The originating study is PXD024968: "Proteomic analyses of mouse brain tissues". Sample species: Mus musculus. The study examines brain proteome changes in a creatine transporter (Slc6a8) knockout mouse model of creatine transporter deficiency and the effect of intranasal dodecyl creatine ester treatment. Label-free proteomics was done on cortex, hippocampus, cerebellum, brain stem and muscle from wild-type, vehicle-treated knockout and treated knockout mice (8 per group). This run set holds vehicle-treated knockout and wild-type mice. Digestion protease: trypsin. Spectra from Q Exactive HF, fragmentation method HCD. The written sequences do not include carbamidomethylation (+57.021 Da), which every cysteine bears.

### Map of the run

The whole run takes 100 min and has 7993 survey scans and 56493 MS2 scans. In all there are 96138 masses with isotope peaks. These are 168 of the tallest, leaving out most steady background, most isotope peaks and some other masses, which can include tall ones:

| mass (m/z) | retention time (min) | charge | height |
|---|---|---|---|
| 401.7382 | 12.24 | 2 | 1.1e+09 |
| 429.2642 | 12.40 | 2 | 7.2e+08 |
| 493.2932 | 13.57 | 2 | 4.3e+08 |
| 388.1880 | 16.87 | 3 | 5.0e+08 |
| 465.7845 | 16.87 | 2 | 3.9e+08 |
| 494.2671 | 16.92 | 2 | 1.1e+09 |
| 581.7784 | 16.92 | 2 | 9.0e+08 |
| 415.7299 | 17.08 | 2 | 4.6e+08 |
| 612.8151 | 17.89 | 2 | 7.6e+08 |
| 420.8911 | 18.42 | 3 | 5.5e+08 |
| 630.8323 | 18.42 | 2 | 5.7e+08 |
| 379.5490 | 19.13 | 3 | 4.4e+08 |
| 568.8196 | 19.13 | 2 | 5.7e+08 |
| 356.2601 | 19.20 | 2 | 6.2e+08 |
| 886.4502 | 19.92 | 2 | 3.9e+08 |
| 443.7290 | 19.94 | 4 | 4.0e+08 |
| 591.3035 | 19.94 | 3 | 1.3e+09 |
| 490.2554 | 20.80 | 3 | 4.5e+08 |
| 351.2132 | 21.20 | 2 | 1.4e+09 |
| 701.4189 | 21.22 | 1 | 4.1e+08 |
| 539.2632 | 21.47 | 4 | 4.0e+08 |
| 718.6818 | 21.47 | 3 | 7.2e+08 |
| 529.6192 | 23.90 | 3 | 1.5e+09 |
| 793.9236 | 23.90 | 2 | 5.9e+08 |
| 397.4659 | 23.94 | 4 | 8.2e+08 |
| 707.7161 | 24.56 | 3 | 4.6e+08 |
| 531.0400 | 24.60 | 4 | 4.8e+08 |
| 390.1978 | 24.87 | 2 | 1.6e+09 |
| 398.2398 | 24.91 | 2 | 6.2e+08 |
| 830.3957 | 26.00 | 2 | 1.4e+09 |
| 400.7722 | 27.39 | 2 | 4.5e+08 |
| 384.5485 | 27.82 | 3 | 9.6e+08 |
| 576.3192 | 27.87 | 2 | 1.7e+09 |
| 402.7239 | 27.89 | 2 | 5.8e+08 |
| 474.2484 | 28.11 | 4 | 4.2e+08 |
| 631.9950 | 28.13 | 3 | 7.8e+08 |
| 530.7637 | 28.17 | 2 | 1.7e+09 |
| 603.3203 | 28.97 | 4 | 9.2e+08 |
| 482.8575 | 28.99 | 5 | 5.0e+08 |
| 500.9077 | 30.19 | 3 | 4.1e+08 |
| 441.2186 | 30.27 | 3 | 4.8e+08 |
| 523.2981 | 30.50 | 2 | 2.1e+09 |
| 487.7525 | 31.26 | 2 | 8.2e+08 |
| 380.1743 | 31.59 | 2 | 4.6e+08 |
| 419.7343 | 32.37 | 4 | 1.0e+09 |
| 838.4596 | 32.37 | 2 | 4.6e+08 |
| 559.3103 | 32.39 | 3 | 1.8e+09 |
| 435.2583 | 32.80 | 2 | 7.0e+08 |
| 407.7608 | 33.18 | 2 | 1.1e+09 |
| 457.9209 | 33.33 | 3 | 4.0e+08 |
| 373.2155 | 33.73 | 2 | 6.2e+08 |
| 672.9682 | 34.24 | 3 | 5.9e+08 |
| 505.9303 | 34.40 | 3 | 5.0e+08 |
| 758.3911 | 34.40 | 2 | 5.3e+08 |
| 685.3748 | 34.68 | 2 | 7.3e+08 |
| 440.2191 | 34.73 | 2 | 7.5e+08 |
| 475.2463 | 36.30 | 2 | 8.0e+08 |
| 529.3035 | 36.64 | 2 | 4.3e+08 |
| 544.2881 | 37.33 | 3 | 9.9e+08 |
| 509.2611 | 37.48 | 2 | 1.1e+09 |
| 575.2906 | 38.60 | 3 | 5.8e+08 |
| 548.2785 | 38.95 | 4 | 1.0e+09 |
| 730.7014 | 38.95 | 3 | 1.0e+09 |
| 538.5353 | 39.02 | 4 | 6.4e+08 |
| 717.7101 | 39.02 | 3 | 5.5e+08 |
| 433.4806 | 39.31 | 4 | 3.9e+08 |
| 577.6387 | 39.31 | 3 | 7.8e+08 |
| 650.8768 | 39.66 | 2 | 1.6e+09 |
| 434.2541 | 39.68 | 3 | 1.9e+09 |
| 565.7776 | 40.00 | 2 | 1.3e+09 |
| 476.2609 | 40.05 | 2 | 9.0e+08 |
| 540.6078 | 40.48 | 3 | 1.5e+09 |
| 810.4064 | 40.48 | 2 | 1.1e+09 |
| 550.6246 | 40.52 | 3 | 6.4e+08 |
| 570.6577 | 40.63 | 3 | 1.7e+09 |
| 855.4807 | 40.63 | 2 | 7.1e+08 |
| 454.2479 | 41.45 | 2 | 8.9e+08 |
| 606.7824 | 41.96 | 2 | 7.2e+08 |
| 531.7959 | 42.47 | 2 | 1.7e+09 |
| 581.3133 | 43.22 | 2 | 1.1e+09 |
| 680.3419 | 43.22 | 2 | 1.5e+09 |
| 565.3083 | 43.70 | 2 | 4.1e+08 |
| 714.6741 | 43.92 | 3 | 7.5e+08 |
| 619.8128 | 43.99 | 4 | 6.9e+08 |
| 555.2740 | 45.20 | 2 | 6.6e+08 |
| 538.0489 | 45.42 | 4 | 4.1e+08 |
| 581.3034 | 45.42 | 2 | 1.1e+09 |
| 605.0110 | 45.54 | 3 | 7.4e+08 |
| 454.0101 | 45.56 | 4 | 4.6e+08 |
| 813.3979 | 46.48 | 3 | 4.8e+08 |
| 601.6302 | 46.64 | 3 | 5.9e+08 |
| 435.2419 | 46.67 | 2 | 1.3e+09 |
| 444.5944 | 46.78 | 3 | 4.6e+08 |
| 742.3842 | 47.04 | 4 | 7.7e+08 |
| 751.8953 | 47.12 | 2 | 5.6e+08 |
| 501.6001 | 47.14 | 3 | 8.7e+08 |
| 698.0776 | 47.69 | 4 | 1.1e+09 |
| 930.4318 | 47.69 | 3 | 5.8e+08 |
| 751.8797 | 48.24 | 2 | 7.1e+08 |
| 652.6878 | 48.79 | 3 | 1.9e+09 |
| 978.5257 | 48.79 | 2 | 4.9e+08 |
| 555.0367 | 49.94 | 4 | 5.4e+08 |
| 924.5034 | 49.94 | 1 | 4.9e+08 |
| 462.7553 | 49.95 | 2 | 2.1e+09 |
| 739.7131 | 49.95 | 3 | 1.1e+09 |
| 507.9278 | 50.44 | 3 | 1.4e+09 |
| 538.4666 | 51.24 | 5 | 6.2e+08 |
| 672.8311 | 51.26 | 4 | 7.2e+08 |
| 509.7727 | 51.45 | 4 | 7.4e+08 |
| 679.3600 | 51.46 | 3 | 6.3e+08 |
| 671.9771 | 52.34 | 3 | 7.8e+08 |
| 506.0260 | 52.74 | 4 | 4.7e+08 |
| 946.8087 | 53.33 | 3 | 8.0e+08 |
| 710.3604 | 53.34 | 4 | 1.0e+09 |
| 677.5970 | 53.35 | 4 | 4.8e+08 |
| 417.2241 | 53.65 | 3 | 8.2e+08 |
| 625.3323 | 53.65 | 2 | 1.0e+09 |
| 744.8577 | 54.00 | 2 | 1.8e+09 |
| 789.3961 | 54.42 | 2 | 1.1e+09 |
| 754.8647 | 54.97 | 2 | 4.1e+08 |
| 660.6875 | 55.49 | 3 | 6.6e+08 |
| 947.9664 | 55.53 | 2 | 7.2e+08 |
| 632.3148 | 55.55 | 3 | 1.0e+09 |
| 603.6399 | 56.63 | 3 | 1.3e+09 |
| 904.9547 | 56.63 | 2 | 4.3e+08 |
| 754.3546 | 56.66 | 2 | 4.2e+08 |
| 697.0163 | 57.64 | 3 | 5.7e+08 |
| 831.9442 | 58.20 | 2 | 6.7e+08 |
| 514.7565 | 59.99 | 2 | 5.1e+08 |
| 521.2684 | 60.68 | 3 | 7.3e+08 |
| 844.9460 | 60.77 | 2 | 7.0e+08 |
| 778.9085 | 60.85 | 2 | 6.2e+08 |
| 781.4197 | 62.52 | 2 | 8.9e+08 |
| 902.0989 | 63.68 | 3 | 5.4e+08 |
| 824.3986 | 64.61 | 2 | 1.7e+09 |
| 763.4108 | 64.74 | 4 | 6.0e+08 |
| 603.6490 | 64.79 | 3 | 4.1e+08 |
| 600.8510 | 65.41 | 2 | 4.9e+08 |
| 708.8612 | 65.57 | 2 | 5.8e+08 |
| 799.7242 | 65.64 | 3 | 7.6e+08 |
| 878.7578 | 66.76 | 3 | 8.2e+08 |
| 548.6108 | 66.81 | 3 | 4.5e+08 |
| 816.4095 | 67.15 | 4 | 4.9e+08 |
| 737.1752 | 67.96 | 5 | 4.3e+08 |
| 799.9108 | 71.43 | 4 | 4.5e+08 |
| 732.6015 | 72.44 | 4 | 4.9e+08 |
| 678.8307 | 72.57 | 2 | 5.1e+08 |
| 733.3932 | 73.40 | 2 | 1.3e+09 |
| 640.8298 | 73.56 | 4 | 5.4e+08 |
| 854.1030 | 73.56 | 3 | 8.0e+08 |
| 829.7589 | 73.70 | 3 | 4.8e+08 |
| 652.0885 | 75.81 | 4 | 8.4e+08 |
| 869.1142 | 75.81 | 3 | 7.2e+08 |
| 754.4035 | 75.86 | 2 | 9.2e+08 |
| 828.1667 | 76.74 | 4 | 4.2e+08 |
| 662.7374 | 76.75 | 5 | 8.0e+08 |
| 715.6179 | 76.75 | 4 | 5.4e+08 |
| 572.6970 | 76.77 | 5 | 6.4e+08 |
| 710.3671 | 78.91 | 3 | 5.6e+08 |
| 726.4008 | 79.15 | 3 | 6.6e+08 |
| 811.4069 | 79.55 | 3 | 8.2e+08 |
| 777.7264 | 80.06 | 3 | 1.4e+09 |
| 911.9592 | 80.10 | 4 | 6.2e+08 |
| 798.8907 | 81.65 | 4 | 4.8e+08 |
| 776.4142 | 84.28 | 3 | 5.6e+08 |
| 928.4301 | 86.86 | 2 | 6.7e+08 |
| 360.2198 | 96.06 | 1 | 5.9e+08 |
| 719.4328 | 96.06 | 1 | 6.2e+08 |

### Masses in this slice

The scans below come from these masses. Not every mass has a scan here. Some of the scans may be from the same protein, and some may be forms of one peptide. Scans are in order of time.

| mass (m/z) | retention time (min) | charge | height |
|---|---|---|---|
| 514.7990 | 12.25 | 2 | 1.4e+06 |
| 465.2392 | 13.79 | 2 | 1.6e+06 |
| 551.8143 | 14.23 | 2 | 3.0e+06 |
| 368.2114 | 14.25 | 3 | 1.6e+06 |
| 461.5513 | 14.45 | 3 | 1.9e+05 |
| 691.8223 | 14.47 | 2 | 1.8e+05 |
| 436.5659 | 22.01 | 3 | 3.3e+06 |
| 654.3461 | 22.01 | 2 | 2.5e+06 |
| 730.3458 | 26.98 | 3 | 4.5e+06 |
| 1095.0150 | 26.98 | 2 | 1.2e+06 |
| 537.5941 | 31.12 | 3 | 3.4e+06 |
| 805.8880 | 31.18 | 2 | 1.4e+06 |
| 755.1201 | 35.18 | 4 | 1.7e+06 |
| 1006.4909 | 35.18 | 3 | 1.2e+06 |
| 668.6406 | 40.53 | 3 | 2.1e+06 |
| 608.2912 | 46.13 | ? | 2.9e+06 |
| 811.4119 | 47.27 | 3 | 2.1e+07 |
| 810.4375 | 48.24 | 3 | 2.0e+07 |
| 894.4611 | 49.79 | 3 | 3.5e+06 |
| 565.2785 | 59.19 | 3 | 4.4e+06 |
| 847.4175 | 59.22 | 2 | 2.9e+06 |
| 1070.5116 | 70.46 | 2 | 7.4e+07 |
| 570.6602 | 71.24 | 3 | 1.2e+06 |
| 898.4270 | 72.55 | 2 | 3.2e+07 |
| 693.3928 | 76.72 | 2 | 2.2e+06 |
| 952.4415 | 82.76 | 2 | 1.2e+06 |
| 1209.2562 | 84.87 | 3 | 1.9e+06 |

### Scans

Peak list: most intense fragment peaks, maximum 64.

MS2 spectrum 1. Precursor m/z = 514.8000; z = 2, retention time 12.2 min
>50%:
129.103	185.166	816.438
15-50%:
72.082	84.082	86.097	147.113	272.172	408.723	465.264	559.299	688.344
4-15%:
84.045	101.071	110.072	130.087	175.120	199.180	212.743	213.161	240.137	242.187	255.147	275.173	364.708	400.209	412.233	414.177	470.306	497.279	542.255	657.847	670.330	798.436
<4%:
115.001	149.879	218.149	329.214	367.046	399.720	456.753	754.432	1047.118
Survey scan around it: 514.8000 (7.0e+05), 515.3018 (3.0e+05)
Peak annotations:
- y1 +K, 147.113
- y2 +A, 218.149
- y3 +G, 275.173
- y4 +H, 412.233
- y5 +F, 559.299
- y6 +E, 688.344
- y7 +K, 816.438
- y7^2, 408.723
- y8^2 +L, 465.264
- b2 +VL, 213.161
- b4 +KE, 470.306
- b6 +FH, 754.432
- y1-H2O, 129.103
- y1-NH3, 130.087
- y6-H2O, 670.330
- y7-H2O, 798.436
- y7-H2O^2, 399.720
- y7-NH3^2, 400.209
- y8-NH3^2, 456.753
- a2, 185.166
- internal-LK, 242.187
- internal-EFH, 414.177
- imm V, 72.082
- imm E-H2O, 84.045
- imm K-NH3, 84.082
- imm L/I, 86.097
- imm H, 110.072
Peptide call: VLKEFHGAK (almost certain)
Source protein: Glutamine amidotransferase-like class 1 domain-containing protein 3, mitochondrial (Gatd3, Q9D172)

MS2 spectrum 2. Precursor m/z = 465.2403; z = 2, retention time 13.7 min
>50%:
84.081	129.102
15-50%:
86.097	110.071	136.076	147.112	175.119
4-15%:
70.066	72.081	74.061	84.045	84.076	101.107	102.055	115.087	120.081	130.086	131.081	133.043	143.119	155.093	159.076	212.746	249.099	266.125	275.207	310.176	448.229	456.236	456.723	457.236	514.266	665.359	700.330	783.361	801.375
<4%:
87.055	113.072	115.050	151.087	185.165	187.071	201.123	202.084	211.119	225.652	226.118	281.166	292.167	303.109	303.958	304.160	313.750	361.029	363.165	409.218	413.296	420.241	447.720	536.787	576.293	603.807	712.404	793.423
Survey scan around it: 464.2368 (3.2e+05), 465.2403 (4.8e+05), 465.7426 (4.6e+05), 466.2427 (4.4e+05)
Peak annotations:
- y1 +K, 147.112
- y2 +Y, 310.176
- y3 +F, 457.236
- y4 +G, 514.266
- y6 +GE, 700.330
- y7 +T, 801.375
- b7, 783.361
- y1-H2O, 129.102
- y1-NH3, 130.086
- y2-H2O, 292.167
- a1, 101.107
- precursor-H2O^2, 456.236
- precursor-NH3^2, 456.723
- imm T, 74.061
- imm E-H2O, 84.045
- imm K-NH3, 84.081
- imm E, 102.055
- imm F, 120.081
- imm Y, 136.076
Peptide call: KTGEGFYK (almost certain)
Source protein: Hydroxyacyl-coenzyme A dehydrogenase, mitochondrial (Hadh, Q61425)

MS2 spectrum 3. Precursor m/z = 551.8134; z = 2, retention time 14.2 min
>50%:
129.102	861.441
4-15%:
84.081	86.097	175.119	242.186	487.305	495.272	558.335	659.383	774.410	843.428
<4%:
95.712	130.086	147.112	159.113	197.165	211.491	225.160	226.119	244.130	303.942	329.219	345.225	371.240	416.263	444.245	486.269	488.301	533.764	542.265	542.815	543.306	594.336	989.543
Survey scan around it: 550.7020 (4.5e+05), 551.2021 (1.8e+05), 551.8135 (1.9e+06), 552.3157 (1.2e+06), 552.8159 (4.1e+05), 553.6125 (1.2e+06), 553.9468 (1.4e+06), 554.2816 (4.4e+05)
Peak annotations:
- y1 +R, 175.119
- y3 +AV, 345.225
- y4 +A, 416.263
- y6 +AA, 558.335
- y7 +T, 659.383
- y8 +D, 774.410
- y9 +S, 861.441
- y10 +K, 989.543
- y10^2, 495.272
- b2 +LK, 242.186
- b3 +S, 329.219
- b4 +D, 444.245
- y9-H2O, 843.428
- y10-H2O^2, 486.269
- b2-NH3, 225.160
- precursor-NH3^2, 543.306
- internal-TAA-H2O, 226.119
- internal-TAA, 244.130
- imm K-NH3, 84.081
- imm L/I, 86.097
Peptide call: LKSDTAAAAVR (almost certain)
Source protein: Ubiquitin-like modifier-activating enzyme 1 (Uba1, Q02053)

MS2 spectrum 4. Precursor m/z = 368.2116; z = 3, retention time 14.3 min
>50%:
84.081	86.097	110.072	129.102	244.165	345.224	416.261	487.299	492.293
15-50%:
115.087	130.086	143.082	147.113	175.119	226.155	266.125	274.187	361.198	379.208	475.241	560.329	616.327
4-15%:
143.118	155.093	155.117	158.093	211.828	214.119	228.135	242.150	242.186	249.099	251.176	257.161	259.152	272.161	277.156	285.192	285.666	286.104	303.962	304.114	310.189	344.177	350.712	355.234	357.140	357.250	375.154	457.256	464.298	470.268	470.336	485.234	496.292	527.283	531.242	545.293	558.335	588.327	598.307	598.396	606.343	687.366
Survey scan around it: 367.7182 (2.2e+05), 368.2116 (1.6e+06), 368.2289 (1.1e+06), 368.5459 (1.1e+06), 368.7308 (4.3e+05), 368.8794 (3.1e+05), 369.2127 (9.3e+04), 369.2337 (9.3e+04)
Same neutral mass as scan 3, at another charge and at about the same time. Recurring here: that scan's b2, y1, y3, y4 and y6.
Peak annotations:
- y1 +R, 175.119
- y2 +V, 274.187
- y3 +A, 345.224
- y4 +A, 416.261
- y5 +A, 487.299
- y6 +A, 558.335
- b2 +LK, 242.186
- b5 +SDT, 545.293
- b6 +A, 616.327
- b7 +A, 687.366
- y1-NH3, 158.093
- y2-NH3, 257.161
- y5-NH3, 470.268
- b5-H2O, 527.283
- internal-AAA, 214.119
- internal-AAV, 242.150
- internal-SDT-H2O, 286.104
- internal-SDT, 304.114
- internal-SDTA, 375.154
- imm K-NH3, 84.081
- imm L/I, 86.097
Peptide call: LKSDTAAAAVR (almost certain)
Source protein: Ubiquitin-like modifier-activating enzyme 1 (Uba1, Q02053)

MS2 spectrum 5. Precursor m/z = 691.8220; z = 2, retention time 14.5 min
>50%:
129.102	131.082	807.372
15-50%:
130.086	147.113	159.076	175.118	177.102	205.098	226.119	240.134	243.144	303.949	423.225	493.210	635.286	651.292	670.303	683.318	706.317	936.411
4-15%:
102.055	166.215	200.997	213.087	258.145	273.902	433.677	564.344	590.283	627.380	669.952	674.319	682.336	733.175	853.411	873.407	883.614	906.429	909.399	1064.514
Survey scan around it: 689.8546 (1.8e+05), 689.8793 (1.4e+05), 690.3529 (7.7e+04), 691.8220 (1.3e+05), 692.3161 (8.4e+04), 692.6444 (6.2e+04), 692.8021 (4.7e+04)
Peak annotations:
- y1 +K, 147.113
- y4 +CGE, 493.210
- y6 +AA, 635.286
- y7 +A, 706.317
- y8 +T, 807.372
- y9 +E, 936.411
- y10 +K, 1064.514
- b2 +GF, 205.098
- y1-H2O, 129.102
- y1-NH3, 130.086
- y2-H2O, 258.145
- b9-NH3, 873.407
- a2, 177.102
- precursor-NH3^2, 683.318
- imm E, 102.055
Peptide call: GFNKETAAACGEK (almost certain)
Source protein: Translin (Tsn, Q62348)

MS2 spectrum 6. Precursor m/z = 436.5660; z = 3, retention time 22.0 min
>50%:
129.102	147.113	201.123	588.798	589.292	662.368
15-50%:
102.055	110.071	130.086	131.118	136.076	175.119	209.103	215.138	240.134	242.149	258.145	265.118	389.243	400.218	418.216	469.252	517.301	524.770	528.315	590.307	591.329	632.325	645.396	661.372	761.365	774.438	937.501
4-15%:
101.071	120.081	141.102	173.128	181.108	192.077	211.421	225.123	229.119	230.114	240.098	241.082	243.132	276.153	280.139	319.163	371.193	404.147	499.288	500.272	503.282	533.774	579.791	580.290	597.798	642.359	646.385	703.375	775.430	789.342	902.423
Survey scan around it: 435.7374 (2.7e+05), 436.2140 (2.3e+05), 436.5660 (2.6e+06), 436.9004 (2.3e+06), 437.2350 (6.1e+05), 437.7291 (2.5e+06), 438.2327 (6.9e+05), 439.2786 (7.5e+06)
Peak annotations:
- y1 +K, 147.113
- y2 +E, 276.153
- y3 +L, 389.243
- y4 +Q, 517.301
- y5 +K, 645.396
- y6 +E, 774.438
- y7 +Y, 937.501
- y7^2, 469.252
- y8^2 +E, 533.774
- y9^2 +Q, 597.798
- b2 +IQ, 242.149
- b3 +E, 371.193
- y1-H2O, 129.102
- y1-NH3, 130.086
- y2-H2O, 258.145
- y4-H2O, 499.288
- y4-NH3, 500.272
- y8-H2O^2, 524.770
- y9-H2O^2, 588.798
- y9-NH3^2, 589.292
- b2-NH3, 225.123
- b7-NH3, 902.423
- internal-LE-CO, 215.138
- internal-LE, 243.132
- imm Q, 101.071
- imm E, 102.055
- imm Y, 136.076
Peptide call: IQEYEKQLEK (almost certain)
Source protein: ATP synthase peripheral stalk subunit d, mitochondrial (Atp5pd, Q9DCX2)

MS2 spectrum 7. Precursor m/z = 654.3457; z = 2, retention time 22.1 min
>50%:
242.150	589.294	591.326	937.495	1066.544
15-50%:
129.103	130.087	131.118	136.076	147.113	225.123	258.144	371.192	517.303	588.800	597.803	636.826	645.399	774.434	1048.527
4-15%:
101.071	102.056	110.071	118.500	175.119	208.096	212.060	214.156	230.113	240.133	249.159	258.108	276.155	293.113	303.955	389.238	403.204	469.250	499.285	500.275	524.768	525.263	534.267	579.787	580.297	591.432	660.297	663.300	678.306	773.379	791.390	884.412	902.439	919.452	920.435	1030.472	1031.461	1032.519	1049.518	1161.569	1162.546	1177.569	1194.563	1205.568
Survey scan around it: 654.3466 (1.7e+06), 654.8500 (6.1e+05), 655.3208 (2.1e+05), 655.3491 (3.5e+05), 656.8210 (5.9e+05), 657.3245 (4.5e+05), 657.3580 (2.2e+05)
The same neutral mass as scan 6, in a different charge state and at about the same time. Recurring here: scan 6's y2, y3, y4, y5, y6, y7, y7^2 and y9^2.
Peak annotations:
- y1 +K, 147.113
- y2 +E, 276.155
- y3 +L, 389.238
- y4 +Q, 517.303
- y5 +K, 645.399
- y6 +E, 774.434
- y7 +Y, 937.495
- y7^2, 469.250
- y8 +E, 1066.544
- y9^2 +Q, 597.803
- b2 +IQ, 242.150
- b3 +E, 371.192
- b5 +YE, 663.300
- b6 +K, 791.390
- b7 +Q, 919.452
- b8 +L, 1032.519
- b9 +E, 1161.569
- y1-H2O, 129.103
- y1-NH3, 130.087
- y2-H2O, 258.144
- y4-H2O, 499.285
- y4-NH3, 500.275
- y8-H2O, 1048.527
- y8-NH3, 1049.518
- y8-H2O^2, 524.768
- y8-NH3^2, 525.263
- y9-NH3, 1177.569
- y9-H2O^2, 588.800
- y9-NH3^2, 589.294
- b2-NH3, 225.123
- b6-H2O, 773.379
- a2, 214.156
- internal-QE-CO, 230.113
- internal-QE, 258.108
- internal-EY, 293.113
- imm Q, 101.071
- imm E, 102.056
- imm Y, 136.076
Peptide call: IQEYEKQLEK (almost certain)
Source protein: ATP synthase peripheral stalk subunit d, mitochondrial (Atp5pd, Q9DCX2)

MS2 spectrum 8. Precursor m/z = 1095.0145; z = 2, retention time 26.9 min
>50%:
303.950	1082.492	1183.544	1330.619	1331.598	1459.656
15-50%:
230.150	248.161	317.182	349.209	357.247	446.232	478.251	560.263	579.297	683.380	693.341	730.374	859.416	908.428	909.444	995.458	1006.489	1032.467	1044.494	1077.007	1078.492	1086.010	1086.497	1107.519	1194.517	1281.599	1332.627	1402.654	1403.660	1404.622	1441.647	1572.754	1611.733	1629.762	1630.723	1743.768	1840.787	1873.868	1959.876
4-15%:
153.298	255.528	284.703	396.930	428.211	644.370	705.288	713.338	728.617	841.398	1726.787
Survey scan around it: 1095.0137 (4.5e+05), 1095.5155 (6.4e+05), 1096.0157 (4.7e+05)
Peak annotations:
- y2 +TK, 248.161
- y3 +T, 349.209
- y4 +E, 478.251
- y5 +T, 579.297
- y6 +N, 693.341
- y9 +GSA, 908.428
- y10 +S, 995.458
- y11 +S, 1082.492
- y12 +T, 1183.544
- y13 +F, 1330.619
- y14 +E, 1459.656
- y15 +L, 1572.754
- y16 +G, 1629.762
- y17 +N, 1743.768
- y19 +SE, 1959.876
- y20^2 +K, 1044.494
- b2 +TK, 230.150
- b3 +S, 317.182
- b4 +E, 446.232
- b5 +N, 560.263
- b7 +GL, 730.374
- b8 +E, 859.416
- b9 +F, 1006.489
- b10 +T, 1107.519
- b12 +SS, 1281.599
- b14^2 +GS, 713.338
- b18, 1840.787
- y14-H2O, 1441.647
- y16-H2O, 1611.733
- y17-NH3, 1726.787
- b4-H2O, 428.211
- b8-H2O, 841.398
- precursor-H2O^2, 1086.010
- precursor-NH3^2, 1086.497
Peptide call: TKSENGLEFTSSGSANTETTK (almost certain)
Source protein: Non-selective voltage-gated ion channel VDAC1 (Vdac1, Q60932)

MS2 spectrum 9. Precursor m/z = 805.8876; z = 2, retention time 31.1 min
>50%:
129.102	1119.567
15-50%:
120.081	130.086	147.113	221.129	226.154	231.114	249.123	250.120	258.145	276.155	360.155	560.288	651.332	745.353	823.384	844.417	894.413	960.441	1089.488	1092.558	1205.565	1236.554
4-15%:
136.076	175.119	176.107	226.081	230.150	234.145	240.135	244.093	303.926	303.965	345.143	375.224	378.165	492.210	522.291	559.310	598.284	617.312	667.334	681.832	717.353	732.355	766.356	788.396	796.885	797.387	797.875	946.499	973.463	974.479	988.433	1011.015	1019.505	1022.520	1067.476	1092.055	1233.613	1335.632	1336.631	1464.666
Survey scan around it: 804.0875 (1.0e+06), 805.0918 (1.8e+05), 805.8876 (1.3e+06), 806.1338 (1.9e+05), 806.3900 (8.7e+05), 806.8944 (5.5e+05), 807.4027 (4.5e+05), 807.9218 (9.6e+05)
Peak annotations:
- y1 +K, 147.113
- y2 +E, 276.155
- y3 +V, 375.224
- y4 +F, 522.291
- y5 +E, 651.332
- y6 +D, 766.356
- y7 +G, 823.384
- y8 +A, 894.413
- y9 +K, 1022.520
- y10 +P, 1119.567
- y10^2, 560.288
- y11 +N, 1233.613
- y11^2, 617.312
- y12^2 +E, 681.832
- y13^2 +T, 732.355
- b2 +FT, 249.123
- b3 +E, 378.165
- b4 +N, 492.210
- b6 +PK, 717.353
- b7 +A, 788.396
- b9 +GD, 960.441
- b10 +E, 1089.488
- b11 +F, 1236.554
- b12 +V, 1335.632
- b13 +E, 1464.666
- y1-H2O, 129.102
- y1-NH3, 130.086
- y2-H2O, 258.145
- b2-H2O, 231.114
- b3-H2O, 360.155
- a2, 221.129
- precursor-H2O^2, 796.885
- internal-EN-H2O, 226.081
- internal-PK, 226.154
- internal-EN, 244.093
- internal-TEN, 345.143
- internal-PKAGDE, 598.284
- imm F, 120.081
- precursor-H2O^2 iso1, 797.387
- b12 iso1, 1336.631
Peptide call: FTENPKAGDEFVEK (almost certain)
Source protein: Hydroxyacyl-coenzyme A dehydrogenase, mitochondrial (Hadh, Q61425)

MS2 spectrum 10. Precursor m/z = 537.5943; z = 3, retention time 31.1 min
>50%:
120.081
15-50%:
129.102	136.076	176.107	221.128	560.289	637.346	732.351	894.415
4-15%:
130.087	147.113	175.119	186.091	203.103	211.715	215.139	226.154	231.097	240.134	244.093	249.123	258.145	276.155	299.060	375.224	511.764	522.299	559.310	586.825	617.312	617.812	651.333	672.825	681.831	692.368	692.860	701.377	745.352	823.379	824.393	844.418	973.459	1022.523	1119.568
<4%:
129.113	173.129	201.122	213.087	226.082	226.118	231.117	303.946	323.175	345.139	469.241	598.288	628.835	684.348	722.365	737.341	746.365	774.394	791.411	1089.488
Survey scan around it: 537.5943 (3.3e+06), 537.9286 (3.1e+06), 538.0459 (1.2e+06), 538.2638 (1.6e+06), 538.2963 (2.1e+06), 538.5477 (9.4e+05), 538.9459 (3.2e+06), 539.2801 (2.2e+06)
Same neutral mass as scan 9, in a different charge state and at about the same time. Shared peaks include that scan's y7, y8, y9, y10, y10^2, y11^2, y12^2 and y13^2.
Peak annotations:
- y1 +K, 147.113
- y2 +E, 276.155
- y3 +V, 375.224
- y4 +F, 522.299
- y5 +E, 651.333
- y7 +GD, 823.379
- y8 +A, 894.415
- y9 +K, 1022.523
- y9^2, 511.764
- y10 +P, 1119.568
- y10^2, 560.289
- y11^2 +N, 617.312
- y12^2 +E, 681.831
- y13^2 +T, 732.351
- b2 +FT, 249.123
- b10, 1089.488
- y1-H2O, 129.102
- y1-NH3, 130.087
- y2-H2O, 258.145
- y12-H2O^2, 672.825
- b2-H2O, 231.117
- a2, 221.128
- internal-TE-CO, 203.103
- internal-TE-H2O, 213.087
- internal-EN-H2O, 226.082
- internal-PK, 226.154
- internal-TE, 231.097
- internal-EN, 244.093
- internal-TEN, 345.139
- internal-ENPK, 469.241
- imm F, 120.081
- y11^2 iso1, 617.812
Peptide call: FTENPKAGDEFVEK (almost certain)
Source protein: Hydroxyacyl-coenzyme A dehydrogenase, mitochondrial (Hadh, Q61425)

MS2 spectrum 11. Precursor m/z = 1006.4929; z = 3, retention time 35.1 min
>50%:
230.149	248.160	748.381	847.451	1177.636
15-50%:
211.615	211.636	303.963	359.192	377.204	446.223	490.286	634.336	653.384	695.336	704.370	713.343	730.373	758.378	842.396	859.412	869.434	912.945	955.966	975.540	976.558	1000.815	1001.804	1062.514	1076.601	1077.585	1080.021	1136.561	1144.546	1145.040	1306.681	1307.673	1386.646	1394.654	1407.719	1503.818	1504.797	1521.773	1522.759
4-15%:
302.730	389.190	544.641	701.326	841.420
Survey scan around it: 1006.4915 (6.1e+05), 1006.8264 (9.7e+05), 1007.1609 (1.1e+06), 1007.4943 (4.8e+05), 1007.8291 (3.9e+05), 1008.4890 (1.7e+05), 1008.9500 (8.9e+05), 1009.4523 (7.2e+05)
Relative to scan 8, this peptide measures about 828.44 Da heavier. The peaks in common include scan 8's b2, b4, b7, b8 and y2. Shifted by that mass: scan 8's y3 to 1177.636 (y11 here), y4 to 1306.681 (y12 here), y5 to 1407.719 (y13 here), y6 to 1521.773 (y14 here).
Peak annotations:
- y2 +TK, 248.160
- y3 +E, 377.204
- y4 +L, 490.286
- y6 +GS, 634.336
- y7 +N, 748.381
- y8 +V, 847.451
- y9 +K, 975.540
- y10 +T, 1076.601
- y11 +T, 1177.636
- y12 +E, 1306.681
- y13 +T, 1407.719
- y13^2, 704.370
- y14 +N, 1521.773
- y19^2, 955.966
- y21^2 +FT, 1080.021
- y22^2 +E, 1144.546
- y27^2, 1394.654
- b2 +TK, 230.149
- b4 +SE, 446.223
- b7 +NGL, 730.373
- b8 +E, 859.412
- y3-H2O, 359.192
- b7-NH3, 713.343
- precursor-NH3^3, 1000.815
- y22^2 iso1, 1145.040
- y12 iso1, 1307.673
Peptide call: TKSENGLEFTSSGSANTETTKVNGSLETK (almost certain)
Source protein: Non-selective voltage-gated ion channel VDAC1 (Vdac1, Q60932)

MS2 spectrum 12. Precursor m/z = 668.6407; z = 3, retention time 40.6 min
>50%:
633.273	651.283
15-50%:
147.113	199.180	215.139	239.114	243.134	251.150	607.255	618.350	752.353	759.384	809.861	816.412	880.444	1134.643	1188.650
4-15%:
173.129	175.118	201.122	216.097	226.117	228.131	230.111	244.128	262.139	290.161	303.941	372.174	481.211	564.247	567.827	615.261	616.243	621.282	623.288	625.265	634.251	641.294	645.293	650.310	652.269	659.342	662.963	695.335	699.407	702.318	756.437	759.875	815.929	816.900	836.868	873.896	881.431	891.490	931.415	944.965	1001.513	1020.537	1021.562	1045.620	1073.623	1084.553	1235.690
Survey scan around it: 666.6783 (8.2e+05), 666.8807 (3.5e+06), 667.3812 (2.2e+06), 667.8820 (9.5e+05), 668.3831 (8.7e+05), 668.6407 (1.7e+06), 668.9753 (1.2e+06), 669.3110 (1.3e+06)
Peak annotations:
- y1 +R, 175.118
- y6, 699.407
- y7 +G, 756.437
- y13^2, 752.353
- y14^2 +D, 809.861
- y15^2 +K, 873.896
- y16^2 +D, 931.415
- y16^3, 621.282
- b11-NH3^2, 616.243
- a3, 230.111
- precursor-NH3^3, 662.963
Peptide call: AADKDTCFSTEGPNLVTR plus a sodium ion in place of a proton (+21.982 Da), site not determined (about even)
Source protein: Albumin (Alb, P07724), if the peptide is right

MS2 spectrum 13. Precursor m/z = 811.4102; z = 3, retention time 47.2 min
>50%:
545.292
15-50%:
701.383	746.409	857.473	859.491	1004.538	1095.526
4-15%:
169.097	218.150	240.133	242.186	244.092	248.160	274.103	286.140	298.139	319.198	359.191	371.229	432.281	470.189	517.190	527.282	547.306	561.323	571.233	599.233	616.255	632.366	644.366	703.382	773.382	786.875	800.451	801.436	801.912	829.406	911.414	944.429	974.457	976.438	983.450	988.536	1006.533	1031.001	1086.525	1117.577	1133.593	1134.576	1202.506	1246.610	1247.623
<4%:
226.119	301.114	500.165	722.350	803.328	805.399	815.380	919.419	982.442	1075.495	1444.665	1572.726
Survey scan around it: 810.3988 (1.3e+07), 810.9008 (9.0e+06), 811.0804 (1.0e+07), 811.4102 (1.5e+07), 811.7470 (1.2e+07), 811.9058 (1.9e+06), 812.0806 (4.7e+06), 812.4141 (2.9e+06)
Peak annotations: no assignments
Peptide call: unidentified
Part of the spectrum fits: IKELTERAEDEEEINAELTAK, charge 3, m/z 811.08; its peaks: y2 218.150, b2 242.186, y3 319.198, b3 371.229, y4 432.281, y5 561.323, y6 632.366, y7 746.409, y8 859.491, y9 988.536, y10 1117.577, y11 1246.610

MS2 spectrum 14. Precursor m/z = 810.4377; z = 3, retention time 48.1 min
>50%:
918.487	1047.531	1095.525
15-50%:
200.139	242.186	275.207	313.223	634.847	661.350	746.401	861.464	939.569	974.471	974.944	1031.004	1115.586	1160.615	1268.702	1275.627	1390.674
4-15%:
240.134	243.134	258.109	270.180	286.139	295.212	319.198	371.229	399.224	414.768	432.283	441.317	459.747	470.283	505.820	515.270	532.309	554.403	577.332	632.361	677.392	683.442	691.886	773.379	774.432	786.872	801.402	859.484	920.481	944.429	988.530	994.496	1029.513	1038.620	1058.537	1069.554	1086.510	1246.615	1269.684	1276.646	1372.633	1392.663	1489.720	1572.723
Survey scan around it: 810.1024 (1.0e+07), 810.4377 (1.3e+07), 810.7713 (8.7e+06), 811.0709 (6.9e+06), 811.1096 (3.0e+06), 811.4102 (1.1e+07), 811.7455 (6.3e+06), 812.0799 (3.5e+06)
Peak annotations: no assignments
Peptide call: no confident match

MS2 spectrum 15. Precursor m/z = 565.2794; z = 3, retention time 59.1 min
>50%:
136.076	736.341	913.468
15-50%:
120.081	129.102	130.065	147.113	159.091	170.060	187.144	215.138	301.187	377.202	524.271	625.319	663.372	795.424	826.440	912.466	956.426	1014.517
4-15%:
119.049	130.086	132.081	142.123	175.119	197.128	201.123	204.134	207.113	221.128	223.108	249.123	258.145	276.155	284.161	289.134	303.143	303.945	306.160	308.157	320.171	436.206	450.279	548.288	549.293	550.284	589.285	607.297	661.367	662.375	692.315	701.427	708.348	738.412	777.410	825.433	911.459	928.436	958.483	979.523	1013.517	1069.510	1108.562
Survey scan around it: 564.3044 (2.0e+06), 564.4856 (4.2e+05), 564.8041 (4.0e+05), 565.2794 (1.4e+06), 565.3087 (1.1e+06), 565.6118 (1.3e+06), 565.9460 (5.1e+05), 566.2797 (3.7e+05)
Peak annotations:
- y1 +K, 147.113
- y2 +E, 276.155
- y3 +T, 377.202
- y4 +F, 524.271
- y5 +T, 625.319
- y7 +GL, 795.424
- y8 +Y, 958.483
- b2 +YR, 320.171
- b4 +WT, 607.297
- b5 +E, 736.341
- b7 +YG, 956.426
- b8 +L, 1069.510
- y1-H2O, 129.102
- y1-NH3, 130.086
- y2-H2O, 258.145
- y7-H2O, 777.410
- b2-NH3, 303.143
- b4-H2O, 589.285
- a5, 708.348
- a7, 928.436
- internal-LT-CO, 187.144
- internal-LT-H2O, 197.128
- internal-LT, 215.138
- internal-TF-CO, 221.128
- internal-TF, 249.123
- imm F, 120.081
- imm Y, 136.076
- imm W, 159.091
Peptide call: YRWTEYGLTFTEK (almost certain)
Source protein: Non-selective voltage-gated ion channel VDAC1 (Vdac1, Q60932)

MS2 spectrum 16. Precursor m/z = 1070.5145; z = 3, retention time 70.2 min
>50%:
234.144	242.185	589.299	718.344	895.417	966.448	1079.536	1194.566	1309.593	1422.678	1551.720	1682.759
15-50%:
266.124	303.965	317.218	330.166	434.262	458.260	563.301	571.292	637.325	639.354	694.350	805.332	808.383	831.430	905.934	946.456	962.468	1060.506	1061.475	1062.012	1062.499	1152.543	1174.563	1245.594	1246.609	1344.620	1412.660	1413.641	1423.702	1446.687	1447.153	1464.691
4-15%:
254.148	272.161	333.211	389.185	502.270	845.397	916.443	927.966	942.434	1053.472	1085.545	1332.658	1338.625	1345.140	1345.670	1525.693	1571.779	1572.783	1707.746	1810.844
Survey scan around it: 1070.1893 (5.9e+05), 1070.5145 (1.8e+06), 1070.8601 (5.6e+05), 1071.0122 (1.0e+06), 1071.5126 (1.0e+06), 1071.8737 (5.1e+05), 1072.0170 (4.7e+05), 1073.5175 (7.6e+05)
Peak annotations:
- y3 +IGK, 317.218
- y13, 1571.779
- y20^2, 1194.566
- y23^2 +DQG, 1344.620
- b3 +AVT, 272.161
- b6 +LHD, 637.325
- b14, 1525.693
- b25^2, 1447.153
- b3-H2O, 254.148
- y13 iso1, 1572.783
Peptide call: AVTLHDQGTTQ[+0.9840]WADLSSQFYLREEDIGK (less likely); else AVTLHDQGTTQWADLSSQ[+0.9840]FYLREEDIGK (less likely); else AVTLHDQ[+0.9840]GTTQWADLSSQFYLREEDIGK (less likely)
The peaks do not settle the modification site.
Source protein: Ubiquitin-like modifier-activating enzyme 1 (Uba1, Q02053), if the peptide is right

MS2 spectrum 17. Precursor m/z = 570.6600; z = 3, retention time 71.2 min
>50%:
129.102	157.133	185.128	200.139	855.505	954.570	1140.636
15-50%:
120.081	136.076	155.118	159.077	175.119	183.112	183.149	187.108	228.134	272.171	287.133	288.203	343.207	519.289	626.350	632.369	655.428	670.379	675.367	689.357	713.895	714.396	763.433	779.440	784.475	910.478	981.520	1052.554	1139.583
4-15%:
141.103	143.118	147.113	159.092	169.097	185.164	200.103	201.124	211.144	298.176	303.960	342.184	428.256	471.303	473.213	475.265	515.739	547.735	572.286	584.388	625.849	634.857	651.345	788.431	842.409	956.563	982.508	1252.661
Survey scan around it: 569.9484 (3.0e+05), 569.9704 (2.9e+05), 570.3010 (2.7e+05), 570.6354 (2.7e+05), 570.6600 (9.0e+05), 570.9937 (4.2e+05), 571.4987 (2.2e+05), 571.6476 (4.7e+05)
Peak annotations:
- y1 +R, 175.119
- y2 +P, 272.171
- y3 +A, 343.207
- y4 +K, 471.303
- y5 +L, 584.388
- y6 +A, 655.428
- y7 +E, 784.475
- y8 +A, 855.505
- y8^2, 428.256
- y9 +V, 954.570
- y10 +W, 1140.636
- y11^2 +Q, 634.857
- y12^2 +A, 670.379
- y13^2 +S, 713.895
- y14^2 +V, 763.433
- b2 +AL, 185.128
- y11-H2O^2, 625.849
- y11-NH3^2, 626.350
- a2, 157.133
- internal-AP-CO, 141.103
- internal-SA, 159.077
- internal-AP, 169.097
- internal-VS, 187.108
- internal-AQ, 200.103
- internal-KA, 200.139
- internal-SAQ, 287.133
- internal-SAQW, 473.213
- imm W, 159.092
- y13^2 iso1, 714.396
Peptide call: ALVSAQWVAEALKAPR (almost certain)
Source protein: 3-mercaptopyruvate sulfurtransferase (Mpst, Q99J99)
Apparently also in the isolation window: NIMPLSAAMFLSERK, charge 3, m/z 569.97; its peaks: y1 147.113, b2 228.134, y4 519.289, y5 632.369, y6 779.440, y7 910.478, y8 981.520, y9 1052.554, y10 1139.583

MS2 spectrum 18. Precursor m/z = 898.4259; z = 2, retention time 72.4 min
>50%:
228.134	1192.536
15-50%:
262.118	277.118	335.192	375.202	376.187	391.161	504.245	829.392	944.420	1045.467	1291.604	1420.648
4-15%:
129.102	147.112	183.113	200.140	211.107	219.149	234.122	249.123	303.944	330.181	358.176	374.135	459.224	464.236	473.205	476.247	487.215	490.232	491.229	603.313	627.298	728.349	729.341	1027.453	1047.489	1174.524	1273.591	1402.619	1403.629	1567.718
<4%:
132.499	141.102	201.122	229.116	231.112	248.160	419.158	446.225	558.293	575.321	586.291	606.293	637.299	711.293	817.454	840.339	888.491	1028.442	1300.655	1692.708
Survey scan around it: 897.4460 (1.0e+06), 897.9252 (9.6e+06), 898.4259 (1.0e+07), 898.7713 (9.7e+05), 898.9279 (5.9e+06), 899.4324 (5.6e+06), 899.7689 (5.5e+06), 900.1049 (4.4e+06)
Peak annotations:
- y1 +K, 147.112
- y2 +T, 248.160
- y3 +S, 335.192
- y4 +E, 464.236
- y5 +Y, 627.298
- y6 +T, 728.349
- y7 +T, 829.392
- y8 +D, 944.420
- y9 +T, 1045.467
- y10 +F, 1192.536
- y11 +V, 1291.604
- y12 +E, 1420.648
- y13 +F, 1567.718
- b2 +IN, 228.134
- b3 +F, 375.202
- b4 +E, 504.245
- b5 +V, 603.313
- y1-H2O, 129.102
- y4-H2O, 446.225
- y9-H2O, 1027.453
- y9-NH3, 1028.442
- y10-H2O, 1174.524
- y11-H2O, 1273.591
- y11-H2O^2, 637.299
- y12-NH3, 1403.629
- b2-NH3, 211.107
- b3-NH3, 358.176
- b4-NH3, 487.215
- b5-NH3, 586.291
- a2, 200.140
- a4, 476.247
- a5, 575.321
- internal-FT-H2O, 231.112
- internal-NF-CO, 234.122
- internal-FT, 249.123
- internal-NF, 262.118
- internal-FE, 277.118
- internal-FEV, 376.187
- internal-NFE, 391.161
- internal-NFEV, 490.232
Peptide call: INFEVFTDTTYESTK with an M+1 precursor (highly likely)
Source protein: Myosin-binding protein C, fast-type (Mybpc2, Q5XKE0)

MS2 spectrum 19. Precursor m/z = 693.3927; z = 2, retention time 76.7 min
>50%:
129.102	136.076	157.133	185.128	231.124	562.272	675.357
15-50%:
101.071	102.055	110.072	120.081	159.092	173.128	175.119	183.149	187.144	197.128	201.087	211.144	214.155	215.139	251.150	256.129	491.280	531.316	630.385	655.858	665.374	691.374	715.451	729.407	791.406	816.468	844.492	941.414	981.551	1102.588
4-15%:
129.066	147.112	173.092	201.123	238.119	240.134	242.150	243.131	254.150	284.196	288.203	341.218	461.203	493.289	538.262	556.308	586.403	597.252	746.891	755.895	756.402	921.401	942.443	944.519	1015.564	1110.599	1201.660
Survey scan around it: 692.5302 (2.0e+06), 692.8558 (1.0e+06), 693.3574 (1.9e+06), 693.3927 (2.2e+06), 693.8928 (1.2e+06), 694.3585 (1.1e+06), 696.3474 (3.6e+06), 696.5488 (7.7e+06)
Against scan 17, the neutral mass is about 324.19 Da lighter. Shared peaks include that scan's b2. Shifted by that mass: that scan's y4 to 147.112 (y1 here), y8 to 531.316 (y5 here), y9 to 630.385 (y6 here), y10 to 816.468 (y7 here).
Peak annotations:
- y1 +K, 147.112
- y5, 531.316
- y6 +V, 630.385
- y7 +W, 816.468
- y8 +Q, 944.519
- y9 +A, 1015.564
- y10 +S, 1102.588
- y11 +V, 1201.660
- b2 +AL, 185.128
- b3 +V, 284.196
- b7, 756.402
- y1-H2O, 129.102
- a2, 157.133
- imm Q, 101.071
- imm E, 102.055
- imm W, 159.092
Peptide call: ALVSAQWVAEALK (almost certain)
Source protein: 3-mercaptopyruvate sulfurtransferase (Mpst, Q99J99)

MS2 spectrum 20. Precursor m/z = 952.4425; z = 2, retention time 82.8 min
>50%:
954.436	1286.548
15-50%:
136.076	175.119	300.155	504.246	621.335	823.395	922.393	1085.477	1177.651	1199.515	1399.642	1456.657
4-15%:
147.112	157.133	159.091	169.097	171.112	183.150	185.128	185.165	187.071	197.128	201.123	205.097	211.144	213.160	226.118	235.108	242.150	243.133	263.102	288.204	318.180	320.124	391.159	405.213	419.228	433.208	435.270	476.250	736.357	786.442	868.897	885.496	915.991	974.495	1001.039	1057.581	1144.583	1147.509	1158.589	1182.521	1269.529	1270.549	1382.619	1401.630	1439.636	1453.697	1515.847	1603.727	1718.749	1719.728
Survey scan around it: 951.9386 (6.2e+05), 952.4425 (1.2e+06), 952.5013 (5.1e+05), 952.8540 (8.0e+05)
Peak annotations: no assignments
Peptide call: no confident match

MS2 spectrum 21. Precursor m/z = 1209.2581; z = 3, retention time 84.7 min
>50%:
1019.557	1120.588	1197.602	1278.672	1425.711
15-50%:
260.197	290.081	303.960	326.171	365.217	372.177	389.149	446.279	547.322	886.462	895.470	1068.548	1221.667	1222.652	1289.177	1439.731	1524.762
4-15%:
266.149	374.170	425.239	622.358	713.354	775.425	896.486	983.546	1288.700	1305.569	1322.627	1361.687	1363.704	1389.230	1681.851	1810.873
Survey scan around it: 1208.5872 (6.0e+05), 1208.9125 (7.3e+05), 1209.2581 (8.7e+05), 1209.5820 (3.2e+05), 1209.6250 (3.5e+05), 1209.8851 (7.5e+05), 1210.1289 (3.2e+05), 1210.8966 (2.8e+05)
Peak annotations: no assignments
Peptide call: not identified

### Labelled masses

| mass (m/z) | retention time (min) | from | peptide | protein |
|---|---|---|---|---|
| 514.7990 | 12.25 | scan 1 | VLKEFHGAK | Gatd3 |
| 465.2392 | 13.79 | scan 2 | KTGEGFYK | Hadh |
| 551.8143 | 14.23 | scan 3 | LKSDTAAAAVR | Uba1 |
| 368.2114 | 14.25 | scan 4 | LKSDTAAAAVR | Uba1 |
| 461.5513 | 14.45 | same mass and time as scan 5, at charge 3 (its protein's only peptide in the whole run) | GFNKETAAACGEK | Tsn (rests on one peptide) |
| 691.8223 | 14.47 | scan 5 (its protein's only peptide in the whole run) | GFNKETAAACGEK | Tsn (rests on one peptide) |
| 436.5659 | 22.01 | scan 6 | IQEYEKQLEK | Atp5pd |
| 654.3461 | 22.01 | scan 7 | IQEYEKQLEK | Atp5pd |
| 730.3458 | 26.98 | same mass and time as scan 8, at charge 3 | TKSENGLEFTSSGSANTETTK | Vdac1 |
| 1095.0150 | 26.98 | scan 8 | TKSENGLEFTSSGSANTETTK | Vdac1 |
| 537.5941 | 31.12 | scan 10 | FTENPKAGDEFVEK | Hadh |
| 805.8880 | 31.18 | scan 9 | FTENPKAGDEFVEK | Hadh |
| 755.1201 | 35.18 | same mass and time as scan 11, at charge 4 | TKSENGLEFTSSGSANTETTKVNGSLETK | Vdac1 |
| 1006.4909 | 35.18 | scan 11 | TKSENGLEFTSSGSANTETTKVNGSLETK | Vdac1 |
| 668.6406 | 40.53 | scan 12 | AADKDTCFSTEGPNLVTR with a sodium ion in place of a proton (+21.982 Da); the site is not settled (only a guess) | Alb, if the peptide is right |
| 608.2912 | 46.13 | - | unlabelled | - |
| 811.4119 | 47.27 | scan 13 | unlabelled | - |
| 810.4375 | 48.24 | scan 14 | unlabelled | - |
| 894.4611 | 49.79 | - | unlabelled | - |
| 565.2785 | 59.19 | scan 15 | YRWTEYGLTFTEK | Vdac1 |
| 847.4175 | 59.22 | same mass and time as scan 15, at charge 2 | YRWTEYGLTFTEK | Vdac1 |
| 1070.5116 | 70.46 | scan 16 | AVTLHDQGTTQ[+0.9840]WADLSSQFYLREEDIGK (only a guess) | Uba1, if the peptide is right |
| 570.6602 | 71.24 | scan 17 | ALVSAQWVAEALKAPR | Mpst |
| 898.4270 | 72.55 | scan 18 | INFEVFTDTTYESTK with an M+1 precursor | Mybpc2 |
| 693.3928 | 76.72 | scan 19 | ALVSAQWVAEALK | Mpst |
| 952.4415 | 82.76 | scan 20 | unlabelled | - |
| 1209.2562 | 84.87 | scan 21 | unlabelled | - |

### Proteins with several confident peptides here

- Scans 2, 9 and 10: 2 peptides of Hydroxyacyl-coenzyme A dehydrogenase, mitochondrial (Hadh, Q61425). These scans cover residues 82-95 and 305-312 of its 314 residues.
- Scans 8, 11 and 15: 3 peptides of Non-selective voltage-gated ion channel VDAC1 (Vdac1, Q60932). These scans cover residues 46-87 of its 296 residues.
- Scans 17 and 19: 2 peptides of 3-mercaptopyruvate sulfurtransferase (Mpst, Q99J99). These scans cover residues 9-24 of its 297 residues.